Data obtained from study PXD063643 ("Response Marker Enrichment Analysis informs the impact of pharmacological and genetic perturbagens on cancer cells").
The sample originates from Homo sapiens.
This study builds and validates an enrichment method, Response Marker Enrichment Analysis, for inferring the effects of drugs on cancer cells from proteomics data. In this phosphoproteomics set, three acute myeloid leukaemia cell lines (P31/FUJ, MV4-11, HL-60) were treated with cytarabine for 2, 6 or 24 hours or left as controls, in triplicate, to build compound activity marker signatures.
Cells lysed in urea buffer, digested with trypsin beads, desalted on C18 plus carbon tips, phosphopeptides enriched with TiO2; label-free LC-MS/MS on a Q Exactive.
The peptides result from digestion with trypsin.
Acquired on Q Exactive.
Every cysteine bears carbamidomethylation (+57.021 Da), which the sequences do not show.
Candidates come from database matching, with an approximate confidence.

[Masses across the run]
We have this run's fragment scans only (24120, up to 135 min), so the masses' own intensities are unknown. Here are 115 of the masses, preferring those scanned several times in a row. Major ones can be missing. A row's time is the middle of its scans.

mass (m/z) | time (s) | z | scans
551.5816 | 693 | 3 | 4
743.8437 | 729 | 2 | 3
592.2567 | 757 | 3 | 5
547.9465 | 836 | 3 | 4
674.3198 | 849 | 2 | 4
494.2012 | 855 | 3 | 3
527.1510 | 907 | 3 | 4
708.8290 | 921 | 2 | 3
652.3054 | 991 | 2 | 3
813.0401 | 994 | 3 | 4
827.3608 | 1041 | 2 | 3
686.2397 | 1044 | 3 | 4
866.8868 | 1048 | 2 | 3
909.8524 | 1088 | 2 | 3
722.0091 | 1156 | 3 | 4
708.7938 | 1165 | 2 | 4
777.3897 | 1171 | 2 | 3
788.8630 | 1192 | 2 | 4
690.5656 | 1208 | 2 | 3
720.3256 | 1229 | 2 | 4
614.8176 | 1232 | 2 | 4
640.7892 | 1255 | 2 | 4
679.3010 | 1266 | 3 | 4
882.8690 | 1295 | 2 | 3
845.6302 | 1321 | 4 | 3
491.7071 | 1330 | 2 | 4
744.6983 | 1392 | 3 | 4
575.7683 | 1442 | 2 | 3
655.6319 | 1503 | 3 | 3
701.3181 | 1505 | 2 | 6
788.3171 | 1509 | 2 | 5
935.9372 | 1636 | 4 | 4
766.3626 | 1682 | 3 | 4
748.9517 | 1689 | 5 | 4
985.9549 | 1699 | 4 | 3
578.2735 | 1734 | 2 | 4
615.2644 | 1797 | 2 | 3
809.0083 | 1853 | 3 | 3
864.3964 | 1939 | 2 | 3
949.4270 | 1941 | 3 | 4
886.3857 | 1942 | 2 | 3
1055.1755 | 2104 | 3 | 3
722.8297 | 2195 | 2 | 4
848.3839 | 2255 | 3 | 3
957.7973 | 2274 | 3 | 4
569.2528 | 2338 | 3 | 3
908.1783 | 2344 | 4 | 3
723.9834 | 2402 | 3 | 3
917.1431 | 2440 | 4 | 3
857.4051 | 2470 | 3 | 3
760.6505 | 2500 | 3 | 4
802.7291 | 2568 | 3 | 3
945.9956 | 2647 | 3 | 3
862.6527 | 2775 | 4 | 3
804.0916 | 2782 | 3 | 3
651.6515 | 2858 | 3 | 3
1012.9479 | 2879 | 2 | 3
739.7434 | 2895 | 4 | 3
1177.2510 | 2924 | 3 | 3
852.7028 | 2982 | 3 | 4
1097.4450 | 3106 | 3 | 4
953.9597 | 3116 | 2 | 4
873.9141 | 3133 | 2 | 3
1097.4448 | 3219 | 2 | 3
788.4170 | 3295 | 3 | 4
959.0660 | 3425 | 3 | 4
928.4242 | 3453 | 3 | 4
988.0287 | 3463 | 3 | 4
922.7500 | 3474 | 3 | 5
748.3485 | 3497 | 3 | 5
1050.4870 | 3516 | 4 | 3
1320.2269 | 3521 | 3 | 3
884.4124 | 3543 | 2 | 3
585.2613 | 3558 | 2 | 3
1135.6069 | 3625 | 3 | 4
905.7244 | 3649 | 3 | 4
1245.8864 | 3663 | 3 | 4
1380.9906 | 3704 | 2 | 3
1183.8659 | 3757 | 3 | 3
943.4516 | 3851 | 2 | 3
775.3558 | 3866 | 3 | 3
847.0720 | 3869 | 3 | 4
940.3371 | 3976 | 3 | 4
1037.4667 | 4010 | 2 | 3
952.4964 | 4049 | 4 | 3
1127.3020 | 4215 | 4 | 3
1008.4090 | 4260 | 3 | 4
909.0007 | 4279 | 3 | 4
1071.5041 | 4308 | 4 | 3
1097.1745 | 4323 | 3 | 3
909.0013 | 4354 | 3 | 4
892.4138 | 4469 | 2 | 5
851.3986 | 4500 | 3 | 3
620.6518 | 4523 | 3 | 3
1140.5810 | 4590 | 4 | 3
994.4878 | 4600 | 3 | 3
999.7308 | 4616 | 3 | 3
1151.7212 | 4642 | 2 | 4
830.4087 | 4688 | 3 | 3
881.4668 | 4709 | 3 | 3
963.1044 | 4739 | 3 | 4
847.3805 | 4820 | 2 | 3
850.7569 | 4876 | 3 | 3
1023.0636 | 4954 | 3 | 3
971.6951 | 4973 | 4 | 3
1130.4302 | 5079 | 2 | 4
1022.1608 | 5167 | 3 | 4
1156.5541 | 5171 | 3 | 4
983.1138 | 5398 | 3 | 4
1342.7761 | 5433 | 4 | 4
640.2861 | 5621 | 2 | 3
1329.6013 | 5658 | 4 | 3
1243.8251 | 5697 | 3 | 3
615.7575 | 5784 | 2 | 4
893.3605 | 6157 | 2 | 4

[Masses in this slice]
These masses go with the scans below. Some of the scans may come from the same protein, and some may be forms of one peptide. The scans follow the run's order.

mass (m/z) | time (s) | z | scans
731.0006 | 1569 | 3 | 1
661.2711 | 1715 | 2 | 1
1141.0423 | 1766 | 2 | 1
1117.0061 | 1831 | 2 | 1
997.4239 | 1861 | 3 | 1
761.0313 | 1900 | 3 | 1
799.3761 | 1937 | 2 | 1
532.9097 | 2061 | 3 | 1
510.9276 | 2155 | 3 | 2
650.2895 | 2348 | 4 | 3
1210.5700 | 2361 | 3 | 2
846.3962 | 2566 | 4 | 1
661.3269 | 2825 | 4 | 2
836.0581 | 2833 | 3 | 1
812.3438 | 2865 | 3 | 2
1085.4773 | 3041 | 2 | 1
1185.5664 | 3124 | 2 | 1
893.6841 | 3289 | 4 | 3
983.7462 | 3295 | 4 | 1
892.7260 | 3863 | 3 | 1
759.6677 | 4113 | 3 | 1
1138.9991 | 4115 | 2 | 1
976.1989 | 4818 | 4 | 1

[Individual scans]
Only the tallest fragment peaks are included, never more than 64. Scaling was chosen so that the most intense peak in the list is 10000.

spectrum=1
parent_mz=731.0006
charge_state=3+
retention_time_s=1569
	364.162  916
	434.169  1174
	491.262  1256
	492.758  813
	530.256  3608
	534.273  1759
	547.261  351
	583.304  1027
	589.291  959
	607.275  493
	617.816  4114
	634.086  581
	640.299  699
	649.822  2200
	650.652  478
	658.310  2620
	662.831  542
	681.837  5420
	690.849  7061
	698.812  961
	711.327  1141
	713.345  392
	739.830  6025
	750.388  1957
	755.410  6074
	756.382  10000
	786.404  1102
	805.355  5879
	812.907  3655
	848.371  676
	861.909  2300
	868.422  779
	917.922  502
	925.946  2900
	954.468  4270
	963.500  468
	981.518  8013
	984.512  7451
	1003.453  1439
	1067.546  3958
Peak identities:
y14-H3PO4(2+)	756.382
y8	984.512
y13-H3PO4(2+)	690.849
y13(2+)	739.830
y14(2+)	805.355
y18-H3PO4(2+)	954.468
y9-H3PO4	1067.546
y15-H3PO4(2+)	812.907
y4	530.256
y17-H3PO4(2+)	925.946
y5	658.310
y15(2+)	861.909
y9-H3PO4(2+)	534.273
y18(2+)	1003.453
y12(2+)	711.327
y6	786.404
y8(2+)	492.758
y5-H2O	640.299
y16-NH3(2+)	917.922
Assignment: GQGPELMGGAQT(ph)PTKQPEER
Assignment confidence: 0.99

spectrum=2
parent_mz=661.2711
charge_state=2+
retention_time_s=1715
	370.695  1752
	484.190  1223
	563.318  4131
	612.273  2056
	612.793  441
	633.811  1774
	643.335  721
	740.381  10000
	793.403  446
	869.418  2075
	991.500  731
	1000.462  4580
Peak identities:
y6	740.381
y8	1000.462
y7	869.418
y6(2+)	370.695
y5	643.335
Assignment: S(ph)PGMEPPFSHR
Assignment confidence: 0.90

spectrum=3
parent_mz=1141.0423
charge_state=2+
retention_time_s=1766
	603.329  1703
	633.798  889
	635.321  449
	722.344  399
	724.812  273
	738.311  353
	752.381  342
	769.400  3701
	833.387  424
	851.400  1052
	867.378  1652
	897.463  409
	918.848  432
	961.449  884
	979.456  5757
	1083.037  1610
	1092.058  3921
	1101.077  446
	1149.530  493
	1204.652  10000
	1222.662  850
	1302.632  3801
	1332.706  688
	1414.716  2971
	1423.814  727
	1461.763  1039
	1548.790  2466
Peak identities:
y11-H3PO4	1204.652
b8	979.456
precursor-H3PO4(2+)	1092.058
y11	1302.632
y7-H3PO4	769.400
b12	1414.716
y14-H3PO4	1548.790
y5	603.329
y7	867.378
b7	851.400
y13-H3PO4	1461.763
b8-H2O	961.449
y12-H3PO4	1332.706
b5	635.321
b7-H2O	833.387
y8-H3PO4	897.463
b6	722.344
Assignment: LQQQHSEQPPLQPS(ph)PVMTR
Assignment confidence: 0.90

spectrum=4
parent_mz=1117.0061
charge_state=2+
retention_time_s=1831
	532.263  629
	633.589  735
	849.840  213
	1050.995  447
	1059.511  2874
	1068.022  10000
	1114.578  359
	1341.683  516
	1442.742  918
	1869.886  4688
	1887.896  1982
Peak identities:
precursor-H3PO4(2+)	1068.022
y16-H3PO4	1869.886
y12	1442.742
y4	532.263
y11	1341.683
y9	1114.578
Assignment: HKS(ph)DNETNLQQQVVWGNR
Assignment confidence: 0.85
Alternatives: HKSDNET(ph)NLQQQVVWGNR, 0.05

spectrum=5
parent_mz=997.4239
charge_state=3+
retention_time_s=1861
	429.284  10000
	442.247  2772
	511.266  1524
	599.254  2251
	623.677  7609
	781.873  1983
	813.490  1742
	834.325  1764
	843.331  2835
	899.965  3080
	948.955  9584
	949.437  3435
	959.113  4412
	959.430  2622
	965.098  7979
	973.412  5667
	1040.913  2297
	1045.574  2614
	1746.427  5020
Peak identities:
y4	429.284
b9-H3PO4	973.412
b4	442.247
y10	1045.574
b11-H3PO4(2+)	599.254
y8	813.490
b5-H3PO4	511.266
Assignment: GRLDS(ph)SEMDHSENEDYTMSSPLPGKK
Assignment confidence: 0.55
Alternatives: GRLDSS(ph)EMDHSENEDYTMSSPLPGKK, 0.30; something unlisted, 0.15

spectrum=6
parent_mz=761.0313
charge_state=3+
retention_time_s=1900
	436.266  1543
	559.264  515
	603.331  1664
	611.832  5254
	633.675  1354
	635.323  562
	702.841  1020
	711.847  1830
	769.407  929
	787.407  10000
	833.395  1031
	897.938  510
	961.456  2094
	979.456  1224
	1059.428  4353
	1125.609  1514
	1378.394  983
Peak identities:
y7	787.407
y11(2+)	611.832
b8	1059.428
b8-H3PO4	961.456
y5	603.331
y10	1125.609
b7-H3PO4	833.395
y7-H2O	769.407
b5	635.323
Assignment: LQQQHS(ph)EQPPLQPSPVMTR
Assignment confidence: 0.90

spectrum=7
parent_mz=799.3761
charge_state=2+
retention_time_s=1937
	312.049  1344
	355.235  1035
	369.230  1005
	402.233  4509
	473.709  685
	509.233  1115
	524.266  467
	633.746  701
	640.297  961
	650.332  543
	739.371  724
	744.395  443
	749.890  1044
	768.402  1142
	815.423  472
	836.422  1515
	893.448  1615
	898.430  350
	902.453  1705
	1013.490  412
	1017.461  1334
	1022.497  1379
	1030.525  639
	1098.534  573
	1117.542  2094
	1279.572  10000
Peak identities:
y4	402.233
y11	1117.542
y9	902.453
b11-H3PO4	1098.534
y13-H3PO4(2+)	650.332
y8	815.423
y10-NH3	1013.490
Assignment: SIS(ph)LSQSAENVPASK
Assignment confidence: 0.70
Alternatives: S(ph)ISLSQSAENVPASK, 0.25

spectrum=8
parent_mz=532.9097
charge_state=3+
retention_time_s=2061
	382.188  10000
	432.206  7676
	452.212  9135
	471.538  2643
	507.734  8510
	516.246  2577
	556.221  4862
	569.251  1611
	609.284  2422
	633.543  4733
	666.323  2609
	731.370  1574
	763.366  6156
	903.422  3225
Peak identities:
y6(2+)	382.188
y8-H3PO4(2+)	452.212
y3	432.206
y6	763.366
y9-H2O(2+)	556.221
y8-H3PO4	903.422
y11(3+)	471.538
y5	666.323
y9-H3PO4(2+)	516.246
y10-H3PO4(2+)	609.284
y4	569.251
Assignment: LAPWQAS(ph)PPHPCR
Assignment confidence: 0.99

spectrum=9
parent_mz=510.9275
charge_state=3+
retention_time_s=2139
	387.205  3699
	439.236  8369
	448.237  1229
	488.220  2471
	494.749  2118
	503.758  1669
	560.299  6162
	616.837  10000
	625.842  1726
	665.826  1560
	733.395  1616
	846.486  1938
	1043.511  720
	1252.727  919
Peak identities:
y11-H3PO4(2+)	616.837
y8-H3PO4(2+)	439.236
y10-H3PO4(2+)	560.299
y3	387.205
y8(2+)	488.220
y9-H3PO4(2+)	503.758
y11(2+)	665.826
Assignment: SLLLEPPRGT(ph)PDR
Assignment confidence: 0.90

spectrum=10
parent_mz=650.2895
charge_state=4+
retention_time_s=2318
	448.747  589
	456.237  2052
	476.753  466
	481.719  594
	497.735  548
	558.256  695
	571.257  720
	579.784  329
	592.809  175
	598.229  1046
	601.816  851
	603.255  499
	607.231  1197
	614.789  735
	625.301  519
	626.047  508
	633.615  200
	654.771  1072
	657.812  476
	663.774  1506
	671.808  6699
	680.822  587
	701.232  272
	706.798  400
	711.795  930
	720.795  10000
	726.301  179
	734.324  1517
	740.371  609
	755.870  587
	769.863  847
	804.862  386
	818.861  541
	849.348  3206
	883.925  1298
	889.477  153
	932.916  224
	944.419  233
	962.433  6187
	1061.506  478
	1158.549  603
Peak identities:
b12(2+)	720.795
b12-H3PO4(2+)	671.808
y8	962.433
y7	849.348
y4	456.237
y6	734.324
b11(2+)	663.774
b16-H3PO4(2+)	883.925
b10(2+)	607.231
b11-H2O(2+)	654.771
b10-H2O(2+)	598.229
b12-H2O(2+)	711.795
b14-H3PO4(2+)	769.863
b11-H3PO4(2+)	614.789
y5	571.257
b10-H3PO4(2+)	558.256
y10	1158.549
y8(2+)	481.719
b14(2+)	818.861
b5-H3PO4	603.255
y9	1061.506
y10(2+)	579.784
b5	701.232
y8-H2O	944.419
b16(2+)	932.916
Assignment: RDS(ph)FDDRGPSLNPVLDYDHGSR
Assignment confidence: 0.85
Alternatives: something unlisted, 0.15

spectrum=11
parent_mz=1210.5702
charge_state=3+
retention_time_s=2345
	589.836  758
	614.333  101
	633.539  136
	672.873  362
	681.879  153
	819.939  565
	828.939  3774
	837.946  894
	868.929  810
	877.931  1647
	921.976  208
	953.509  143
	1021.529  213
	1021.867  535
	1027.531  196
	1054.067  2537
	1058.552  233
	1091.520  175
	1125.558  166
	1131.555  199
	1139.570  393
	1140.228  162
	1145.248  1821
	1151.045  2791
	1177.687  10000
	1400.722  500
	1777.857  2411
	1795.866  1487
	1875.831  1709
Peak identities:
y15-H3PO4(2+)	828.939
b17-H3PO4	1777.857
b17	1875.831
y15(2+)	877.931
y15-H2O(2+)	868.929
y10(2+)	589.836
y12-H3PO4(2+)	672.873
y17-H3PO4(2+)	921.976
y8	953.509
y5	614.333
Assignment: WGQPPS(ph)PTPVPRPPDADPNTPS(ph)PKPLEGRPER
Assignment confidence: 0.25
Alternatives: WGQPPS(ph)PTPVPRPPDADPNT(ph)PSPKPLEGRPER, 0.15; WGQPPSPT(ph)PVPRPPDADPNTPS(ph)PKPLEGRPER, 0.10; WGQPPSPT(ph)PVPRPPDADPNT(ph)PSPKPLEGRPER, 0.05; something unlisted, 0.45

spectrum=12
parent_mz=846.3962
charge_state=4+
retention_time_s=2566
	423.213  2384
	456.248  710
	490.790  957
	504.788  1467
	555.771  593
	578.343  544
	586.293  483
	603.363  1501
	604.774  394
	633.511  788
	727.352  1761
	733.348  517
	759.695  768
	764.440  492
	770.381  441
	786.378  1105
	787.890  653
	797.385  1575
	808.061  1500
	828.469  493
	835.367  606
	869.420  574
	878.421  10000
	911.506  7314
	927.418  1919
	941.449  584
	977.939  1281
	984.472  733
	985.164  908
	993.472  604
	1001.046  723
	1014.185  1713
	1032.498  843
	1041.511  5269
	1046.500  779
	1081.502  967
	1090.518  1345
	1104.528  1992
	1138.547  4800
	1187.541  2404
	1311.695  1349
Peak identities:
y17-H3PO4(2+)	878.421
b8-H3PO4	911.506
y20-H3PO4(2+)	1041.511
y22-H3PO4(2+)	1138.547
y22(2+)	1187.541
y8(2+)	423.213
y17(2+)	927.418
b5	603.363
b9-H3PO4(2+)	504.788
y18(2+)	977.939
y15-H3PO4(2+)	786.378
y20-H2O(2+)	1081.502
y21(3+)	759.695
y15(2+)	835.367
b7	828.469
y11(2+)	604.774
Assignment: FSVIRPQT(ph)PPPQTPSSCLTPVS(ph)PGTSDGRR
Assignment confidence: 0.65
Alternatives: FSVIRPQT(ph)PPPQTPSSCLT(ph)PVSPGTSDGRR, 0.15; something unlisted, 0.20

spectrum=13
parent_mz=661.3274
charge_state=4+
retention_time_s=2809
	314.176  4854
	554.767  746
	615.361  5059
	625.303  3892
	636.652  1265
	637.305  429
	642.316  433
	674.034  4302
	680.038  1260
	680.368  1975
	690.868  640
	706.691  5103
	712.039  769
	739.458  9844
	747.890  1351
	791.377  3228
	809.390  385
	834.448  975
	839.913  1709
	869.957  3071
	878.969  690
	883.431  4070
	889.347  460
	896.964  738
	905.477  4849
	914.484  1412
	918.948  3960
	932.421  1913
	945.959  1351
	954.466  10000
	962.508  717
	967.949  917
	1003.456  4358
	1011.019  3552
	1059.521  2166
Peak identities:
y17-H3PO4(2+)	954.466
b3	314.176
y17(2+)	1003.456
y15-H3PO4(2+)	883.431
y16-H3PO4(2+)	918.948
y5	625.303
y18-H3PO4(2+)	1011.019
y7-H3PO4	791.377
y19-H3PO4(2+)	1059.521
y15(2+)	932.421
y14-H3PO4(2+)	839.913
y16(2+)	967.949
y7	889.347
Assignment: ALELPLAASSIPRPRT(ph)PS(ph)PESHR
Assignment confidence: 0.55
Alternatives: ALELPLAASS(ph)IPRPRTPS(ph)PESHR, 0.25; something unlisted, 0.20

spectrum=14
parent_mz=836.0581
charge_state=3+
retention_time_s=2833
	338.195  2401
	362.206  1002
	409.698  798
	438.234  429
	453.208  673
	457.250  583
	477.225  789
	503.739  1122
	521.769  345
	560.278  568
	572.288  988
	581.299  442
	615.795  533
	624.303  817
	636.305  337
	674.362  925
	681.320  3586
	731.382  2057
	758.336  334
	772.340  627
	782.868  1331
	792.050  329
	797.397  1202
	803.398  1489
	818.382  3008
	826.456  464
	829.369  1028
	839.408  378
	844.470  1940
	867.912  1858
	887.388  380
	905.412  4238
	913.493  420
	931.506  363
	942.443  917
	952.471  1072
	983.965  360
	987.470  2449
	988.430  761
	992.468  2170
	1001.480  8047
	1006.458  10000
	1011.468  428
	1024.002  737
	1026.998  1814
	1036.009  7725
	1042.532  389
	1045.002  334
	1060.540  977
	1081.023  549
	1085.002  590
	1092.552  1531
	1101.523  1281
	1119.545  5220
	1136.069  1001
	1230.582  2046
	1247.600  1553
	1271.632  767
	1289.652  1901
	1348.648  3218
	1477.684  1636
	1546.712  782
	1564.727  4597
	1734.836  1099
Peak identities:
y9	1006.458
y20-H3PO4(2+)	1036.009
y10	1119.545
y14	1564.727
y8	905.412
y6	681.320
y12	1348.648
y7	818.382
y19-H3PO4(2+)	987.470
b8-H3PO4	731.382
y11-NH3	1230.582
b9-H3PO4	844.470
b13-H3PO4	1289.652
y16(2+)	867.912
y13	1477.684
y11	1247.600
y21-H3PO4(2+)	1092.552
precursor-H3PO4(3+)	803.398
y14(2+)	782.868
y10-H2O	1101.523
y9(2+)	503.739
y16	1734.836
b8	829.369
y3	362.206
y22-H3PO4(2+)	1136.069
b11-H3PO4	1060.540
b7-H3PO4	674.362
b9	942.443
y5	624.303
y7(2+)	409.698
y4	477.225
y14-H2O	1546.712
b20-H3PO4(2+)	1024.002
y8(2+)	453.208
b7	772.340
y20(2+)	1085.002
y10(2+)	560.278
b21-H3PO4(2+)	1081.023
y11-NH3(2+)	615.795
b12-H3PO4(2+)	581.299
b10-H2O	1011.468
y8-H2O	887.388
y15(2+)	839.408
b10-H3PO4	931.506
Assignment: HSLPS(ph)GLGLSETQITSHGFDNTK
Assignment confidence: 0.99

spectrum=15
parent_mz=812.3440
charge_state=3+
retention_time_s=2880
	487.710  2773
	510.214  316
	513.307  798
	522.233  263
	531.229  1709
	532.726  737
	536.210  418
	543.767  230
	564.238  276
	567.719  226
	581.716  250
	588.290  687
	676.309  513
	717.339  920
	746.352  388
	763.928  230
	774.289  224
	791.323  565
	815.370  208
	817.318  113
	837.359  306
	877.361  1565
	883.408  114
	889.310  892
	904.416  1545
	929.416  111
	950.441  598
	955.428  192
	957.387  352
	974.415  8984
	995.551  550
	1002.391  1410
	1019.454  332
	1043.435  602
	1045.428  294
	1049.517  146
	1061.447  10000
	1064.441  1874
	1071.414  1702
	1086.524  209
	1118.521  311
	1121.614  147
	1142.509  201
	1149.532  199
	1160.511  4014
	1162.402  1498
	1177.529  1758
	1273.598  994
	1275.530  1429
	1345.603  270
Peak identities:
y8	1061.447
y7	974.415
y9	1160.511
y7(2+)	487.710
b10-H3PO4	1064.441
b11-H3PO4	1177.529
y8(2+)	531.229
y6	877.361
b9-H3PO4	904.416
b9	1002.391
y10	1273.598
y5	717.339
b8	889.310
b10-H3PO4(2+)	532.726
y4	588.290
y8-H2O	1043.435
b8-H3PO4	791.323
b7-H3PO4	676.309
y7-NH3	957.387
internal PHDVD	564.238
b10(2+)	581.716
b7	774.289
y9-H2O	1142.509
y15-H2O(2+)	929.416
Assignment: SAS(ph)PHDVDLCLVSPCEFEHR
Assignment confidence: 0.90
Alternatives: S(ph)ASPHDVDLCLVSPCEFEHR, 0.05

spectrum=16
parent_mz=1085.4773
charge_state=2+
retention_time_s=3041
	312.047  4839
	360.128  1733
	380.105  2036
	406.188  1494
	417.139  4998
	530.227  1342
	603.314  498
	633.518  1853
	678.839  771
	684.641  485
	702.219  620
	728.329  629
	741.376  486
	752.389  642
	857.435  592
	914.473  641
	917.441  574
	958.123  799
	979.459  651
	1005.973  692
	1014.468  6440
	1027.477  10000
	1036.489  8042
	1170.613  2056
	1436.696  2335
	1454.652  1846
Peak identities:
precursor-H3PO4(2+)	1036.489
b4	417.139
y11-H3PO4	1170.613
y13	1454.652
b3	360.128
y4	406.188
b5	530.227
y13-H3PO4(2+)	678.839
Assignment: (ac)-MEGGLADGEPDRTS(ph)LLGDSK
Assignment confidence: 0.45
Alternatives: (ac)-MEGGLADGEPDRT(ph)SLLGDSK, 0.25; (ac)-MEGGLADGEPDRTSLLGDS(ph)K, 0.20

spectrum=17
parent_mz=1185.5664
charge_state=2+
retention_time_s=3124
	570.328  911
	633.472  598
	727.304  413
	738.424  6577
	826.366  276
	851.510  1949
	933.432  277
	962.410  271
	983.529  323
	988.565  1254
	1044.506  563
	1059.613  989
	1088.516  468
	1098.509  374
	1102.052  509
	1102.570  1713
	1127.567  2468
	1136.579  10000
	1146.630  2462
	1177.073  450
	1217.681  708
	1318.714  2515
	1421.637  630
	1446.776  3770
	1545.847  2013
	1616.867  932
Peak identities:
precursor-H3PO4(2+)	1136.579
y8	738.424
y15	1446.776
y14	1318.714
y12	1146.630
y16	1545.847
y9	851.510
y10	988.565
y11	1059.613
y17	1616.867
y6	570.328
y13	1217.681
b14-H3PO4	1421.637
y22(2+)	1102.052
precursor-NH3(2+)	1177.073
b7-H3PO4	727.304
b22(2+)	1098.509
b8-H3PO4	826.366
Assignment: S(ph)PTMEQAVQTASAHLPAPAAVGR
Assignment confidence: 0.90
Alternatives: SPT(ph)MEQAVQTASAHLPAPAAVGR, 0.05

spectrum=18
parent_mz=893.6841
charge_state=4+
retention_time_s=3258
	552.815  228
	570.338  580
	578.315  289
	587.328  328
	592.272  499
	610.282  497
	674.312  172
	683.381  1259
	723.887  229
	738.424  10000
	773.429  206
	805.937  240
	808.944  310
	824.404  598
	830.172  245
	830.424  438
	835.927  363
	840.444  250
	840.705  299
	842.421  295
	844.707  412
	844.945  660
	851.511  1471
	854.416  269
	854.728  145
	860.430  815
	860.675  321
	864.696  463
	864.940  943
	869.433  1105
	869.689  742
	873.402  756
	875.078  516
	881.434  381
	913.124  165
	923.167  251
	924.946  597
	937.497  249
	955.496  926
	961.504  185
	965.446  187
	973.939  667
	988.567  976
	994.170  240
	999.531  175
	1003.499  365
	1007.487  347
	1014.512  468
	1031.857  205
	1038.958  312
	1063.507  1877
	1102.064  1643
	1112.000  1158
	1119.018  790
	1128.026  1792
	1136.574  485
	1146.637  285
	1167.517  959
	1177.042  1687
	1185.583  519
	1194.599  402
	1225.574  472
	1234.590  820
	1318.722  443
Peak identities:
y8	738.424
y23-NH3(2+)	1177.042
y22(2+)	1102.064
y9	851.511
y10	988.567
y27(3+)	955.496
y6	570.338
y23(2+)	1185.583
b6-H3PO4	610.282
y23-H3PO4(2+)	1136.574
y14	1318.722
y31(4+) isotope	830.424
y17(2+)	808.944
y12	1146.637
y19(2+)	937.497
y31(4+)	830.172
y15(2+)	723.887
b10-H3PO4(2+)	552.815
y16(2+)	773.429
Assignment: S(ph)SPQLDPLRKS(ph)PTMEQAVQTASAHLPAPAAVGR
Assignment confidence: 0.45
Alternatives: SS(ph)PQLDPLRKS(ph)PTMEQAVQTASAHLPAPAAVGR, 0.40; something unlisted, 0.15

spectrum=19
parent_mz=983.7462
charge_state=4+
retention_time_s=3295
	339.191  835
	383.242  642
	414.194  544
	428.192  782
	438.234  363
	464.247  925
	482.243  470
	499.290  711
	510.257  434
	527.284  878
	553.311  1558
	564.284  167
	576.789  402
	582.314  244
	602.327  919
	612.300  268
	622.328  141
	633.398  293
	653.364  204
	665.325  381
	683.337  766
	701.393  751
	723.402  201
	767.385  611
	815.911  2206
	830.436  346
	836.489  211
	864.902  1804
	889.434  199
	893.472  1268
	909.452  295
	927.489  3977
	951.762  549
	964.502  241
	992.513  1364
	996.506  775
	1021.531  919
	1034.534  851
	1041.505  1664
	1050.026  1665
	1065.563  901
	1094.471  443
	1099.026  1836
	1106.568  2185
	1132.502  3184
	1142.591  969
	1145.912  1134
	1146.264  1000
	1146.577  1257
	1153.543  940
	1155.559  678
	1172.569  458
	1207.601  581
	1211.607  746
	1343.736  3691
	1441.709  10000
Peak identities:
y8	927.489
y15-H3PO4(2+)	815.911
y21-H3PO4(2+)	1106.568
y20(2+)	1099.026
y15(2+)	864.902
y20-H3PO4(2+)	1050.026
y19(2+)	1041.505
y19-H3PO4(2+)	992.513
y10	1142.591
y8(2+)	464.247
y5	602.327
b11	1065.563
y9-H2O	996.506
y6	701.393
y11-H3PO4	1211.607
y21(2+)	1155.559
y14-H3PO4(2+)	767.385
y7	830.436
b10	964.502
Assignment: TAPLPPASQTTPLQM(ox)ALN(deam)GKPAPPPQS(ph)QSPEVEQLGR selected as M+1
Assignment confidence: 0.90

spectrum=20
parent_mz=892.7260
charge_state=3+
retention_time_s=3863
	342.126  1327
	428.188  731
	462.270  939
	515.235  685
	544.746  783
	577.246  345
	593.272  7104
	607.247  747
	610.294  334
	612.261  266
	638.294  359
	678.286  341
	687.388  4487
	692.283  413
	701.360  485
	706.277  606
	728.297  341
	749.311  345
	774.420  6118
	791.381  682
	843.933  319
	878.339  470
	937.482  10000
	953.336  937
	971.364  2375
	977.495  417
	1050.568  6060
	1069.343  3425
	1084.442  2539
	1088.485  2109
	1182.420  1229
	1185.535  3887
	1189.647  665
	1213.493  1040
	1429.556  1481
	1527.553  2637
Peak identities:
y8	937.482
y7	774.420
y9	1050.568
y6	687.388
b9	1069.343
b13	1527.553
b10-H3PO4	1084.442
b9-H3PO4	971.364
b13-H3PO4	1429.556
b10	1182.420
b11-H3PO4	1213.493
y4	462.270
b6-H3PO4	612.261
Assignment: LENEGS(ph)DEDIETDVLYSPQMALK
Assignment confidence: 0.90

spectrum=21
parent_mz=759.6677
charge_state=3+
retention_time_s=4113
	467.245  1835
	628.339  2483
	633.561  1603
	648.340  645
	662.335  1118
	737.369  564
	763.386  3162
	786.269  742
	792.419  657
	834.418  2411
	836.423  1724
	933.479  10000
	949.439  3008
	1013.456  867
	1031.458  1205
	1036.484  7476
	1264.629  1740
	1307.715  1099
Peak identities:
y10	1036.484
y7	763.386
y9	949.439
y8	834.418
y6	662.335
Assignment: IISENSMDS(ph)AISDATSELEGK
Assignment confidence: 0.30
Alternatives: IISENS(ph)MDSAISDATSELEGK, 0.30; IIS(ph)ENSMDSAISDATSELEGK, 0.25

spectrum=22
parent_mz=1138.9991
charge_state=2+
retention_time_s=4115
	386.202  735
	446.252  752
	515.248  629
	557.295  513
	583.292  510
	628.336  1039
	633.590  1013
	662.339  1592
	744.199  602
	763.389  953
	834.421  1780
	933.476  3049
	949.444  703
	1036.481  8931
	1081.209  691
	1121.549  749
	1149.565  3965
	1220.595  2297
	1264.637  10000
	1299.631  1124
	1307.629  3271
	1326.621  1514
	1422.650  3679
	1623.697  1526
Peak identities:
y10	1036.481
y11	1149.565
y14	1422.650
y13	1307.629
y12	1220.595
y8	834.421
y6	662.339
y7	763.389
y9	949.444
b5	557.295
Assignment: IISENS(ph)MDSAISDATSELEGK
Assignment confidence: 0.50
Alternatives: IIS(ph)ENSMDSAISDATSELEGK, 0.50

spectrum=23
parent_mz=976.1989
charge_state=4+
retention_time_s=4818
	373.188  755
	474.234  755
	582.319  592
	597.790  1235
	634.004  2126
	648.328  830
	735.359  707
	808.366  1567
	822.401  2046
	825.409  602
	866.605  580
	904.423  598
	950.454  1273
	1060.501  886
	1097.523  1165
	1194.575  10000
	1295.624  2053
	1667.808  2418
Peak identities:
y11	1194.575
y15	1667.808
y12	1295.624
y8	822.401
b8-H3PO4	808.366
y9	950.454
y11(2+)	597.790
y10	1097.523
y6	648.328
internal PFQ	373.188
internal PFQT	474.234
y7	735.359
Assignment: GQYYGGS(ph)LPNVNQIGSGTMDLPFQTPFQSSGLDTSR selected as M+2
Assignment confidence: 0.50
Alternatives: GQYYGGSLPNVNQIGS(ph)GTMDLPFQTPFQSSGLDTSR selected as M+2, 0.25; GQYYGGSLPNVNQIGSGT(ph)MDLPFQTPFQSSGLDTSR selected as M+2, 0.10; something unlisted, 0.15

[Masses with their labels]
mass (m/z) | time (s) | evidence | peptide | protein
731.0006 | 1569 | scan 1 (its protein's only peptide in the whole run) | GQGPELMGGAQT(ph)PTKQPEER | APOBR (rests on one peptide)
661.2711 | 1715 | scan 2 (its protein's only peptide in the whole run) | S(ph)PGMEPPFSHR | TEP1 (rests on one peptide)
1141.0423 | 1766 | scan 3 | LQQQHSEQPPLQPS(ph)PVMTR | TOR1AIP1
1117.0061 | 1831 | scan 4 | HKS(ph)DNETNLQQQVVWGNR (site uncertain) | DENND4A
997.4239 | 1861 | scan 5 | GRLDS(ph)SEMDHSENEDYTMSSPLPGKK (site uncertain) | PDS5B
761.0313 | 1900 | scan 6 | LQQQHS(ph)EQPPLQPSPVMTR | TOR1AIP1
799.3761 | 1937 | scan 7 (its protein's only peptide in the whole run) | SIS(ph)LSQSAENVPASK (site uncertain) | RIC1 (rests on one peptide)
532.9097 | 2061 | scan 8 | LAPWQAS(ph)PPHPCR | SLX4
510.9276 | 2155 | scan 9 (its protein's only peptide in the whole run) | SLLLEPPRGT(ph)PDR | KLHL22 (rests on one peptide)
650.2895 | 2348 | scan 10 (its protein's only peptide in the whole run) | RDS(ph)FDDRGPSLNPVLDYDHGSR | MATR3 (rests on one peptide)
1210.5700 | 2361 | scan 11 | WGQPPS(ph)PTPVPRPPDADPNTPS(ph)PKPLEGRPER (only a guess) | CHD4, if the peptide is right
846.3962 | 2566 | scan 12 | FSVIRPQT(ph)PPPQTPSSCLTPVS(ph)PGTSDGRR (uncertain) | SLX4, if the peptide is right
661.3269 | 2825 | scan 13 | ALELPLAASSIPRPRT(ph)PS(ph)PESHR (site uncertain) | MAP1S
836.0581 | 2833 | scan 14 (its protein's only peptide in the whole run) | HSLPS(ph)GLGLSETQITSHGFDNTK | ARFIP1 (rests on one peptide)
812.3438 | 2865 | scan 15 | SAS(ph)PHDVDLCLVSPCEFEHR (site uncertain) | MAP1S
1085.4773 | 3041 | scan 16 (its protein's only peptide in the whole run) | (ac)-MEGGLADGEPDRTS(ph)LLGDSK (site uncertain) | OSBPL8 (rests on one peptide)
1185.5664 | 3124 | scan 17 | S(ph)PTMEQAVQTASAHLPAPAAVGR (site uncertain) | LSM14A
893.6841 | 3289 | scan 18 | S(ph)SPQLDPLRKS(ph)PTMEQAVQTASAHLPAPAAVGR (site uncertain) | LSM14A
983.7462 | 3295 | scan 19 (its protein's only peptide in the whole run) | TAPLPPASQTTPLQM(ox)ALN(deam)GKPAPPPQS(ph)QSPEVEQLGR selected as M+1 | NUP98 (rests on one peptide)
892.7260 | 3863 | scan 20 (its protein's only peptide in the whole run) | LENEGS(ph)DEDIETDVLYSPQMALK | OGA (rests on one peptide)
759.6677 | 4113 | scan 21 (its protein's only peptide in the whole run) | IISENSMDS(ph)AISDATSELEGK (site uncertain) | SETD2 (rests on one peptide)
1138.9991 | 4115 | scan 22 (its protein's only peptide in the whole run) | IISENS(ph)MDSAISDATSELEGK (site uncertain) | SETD2 (rests on one peptide)
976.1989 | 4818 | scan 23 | GQYYGGS(ph)LPNVNQIGSGTMDLPFQTPFQSSGLDTSR selected as M+2 (site uncertain) | CRTC1

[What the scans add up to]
- Scans 13 and 15: 2 peptides of Microtubule-associated protein 1S (MAP1S, Q66K74). These scans cover residues 623-645 and 729-748 of its 1059 residues.
- Scans 17 and 18: 2 peptides of Protein LSM14 homolog A (LSM14A, Q8ND56). These scans cover residues 182-214 of its 463 residues.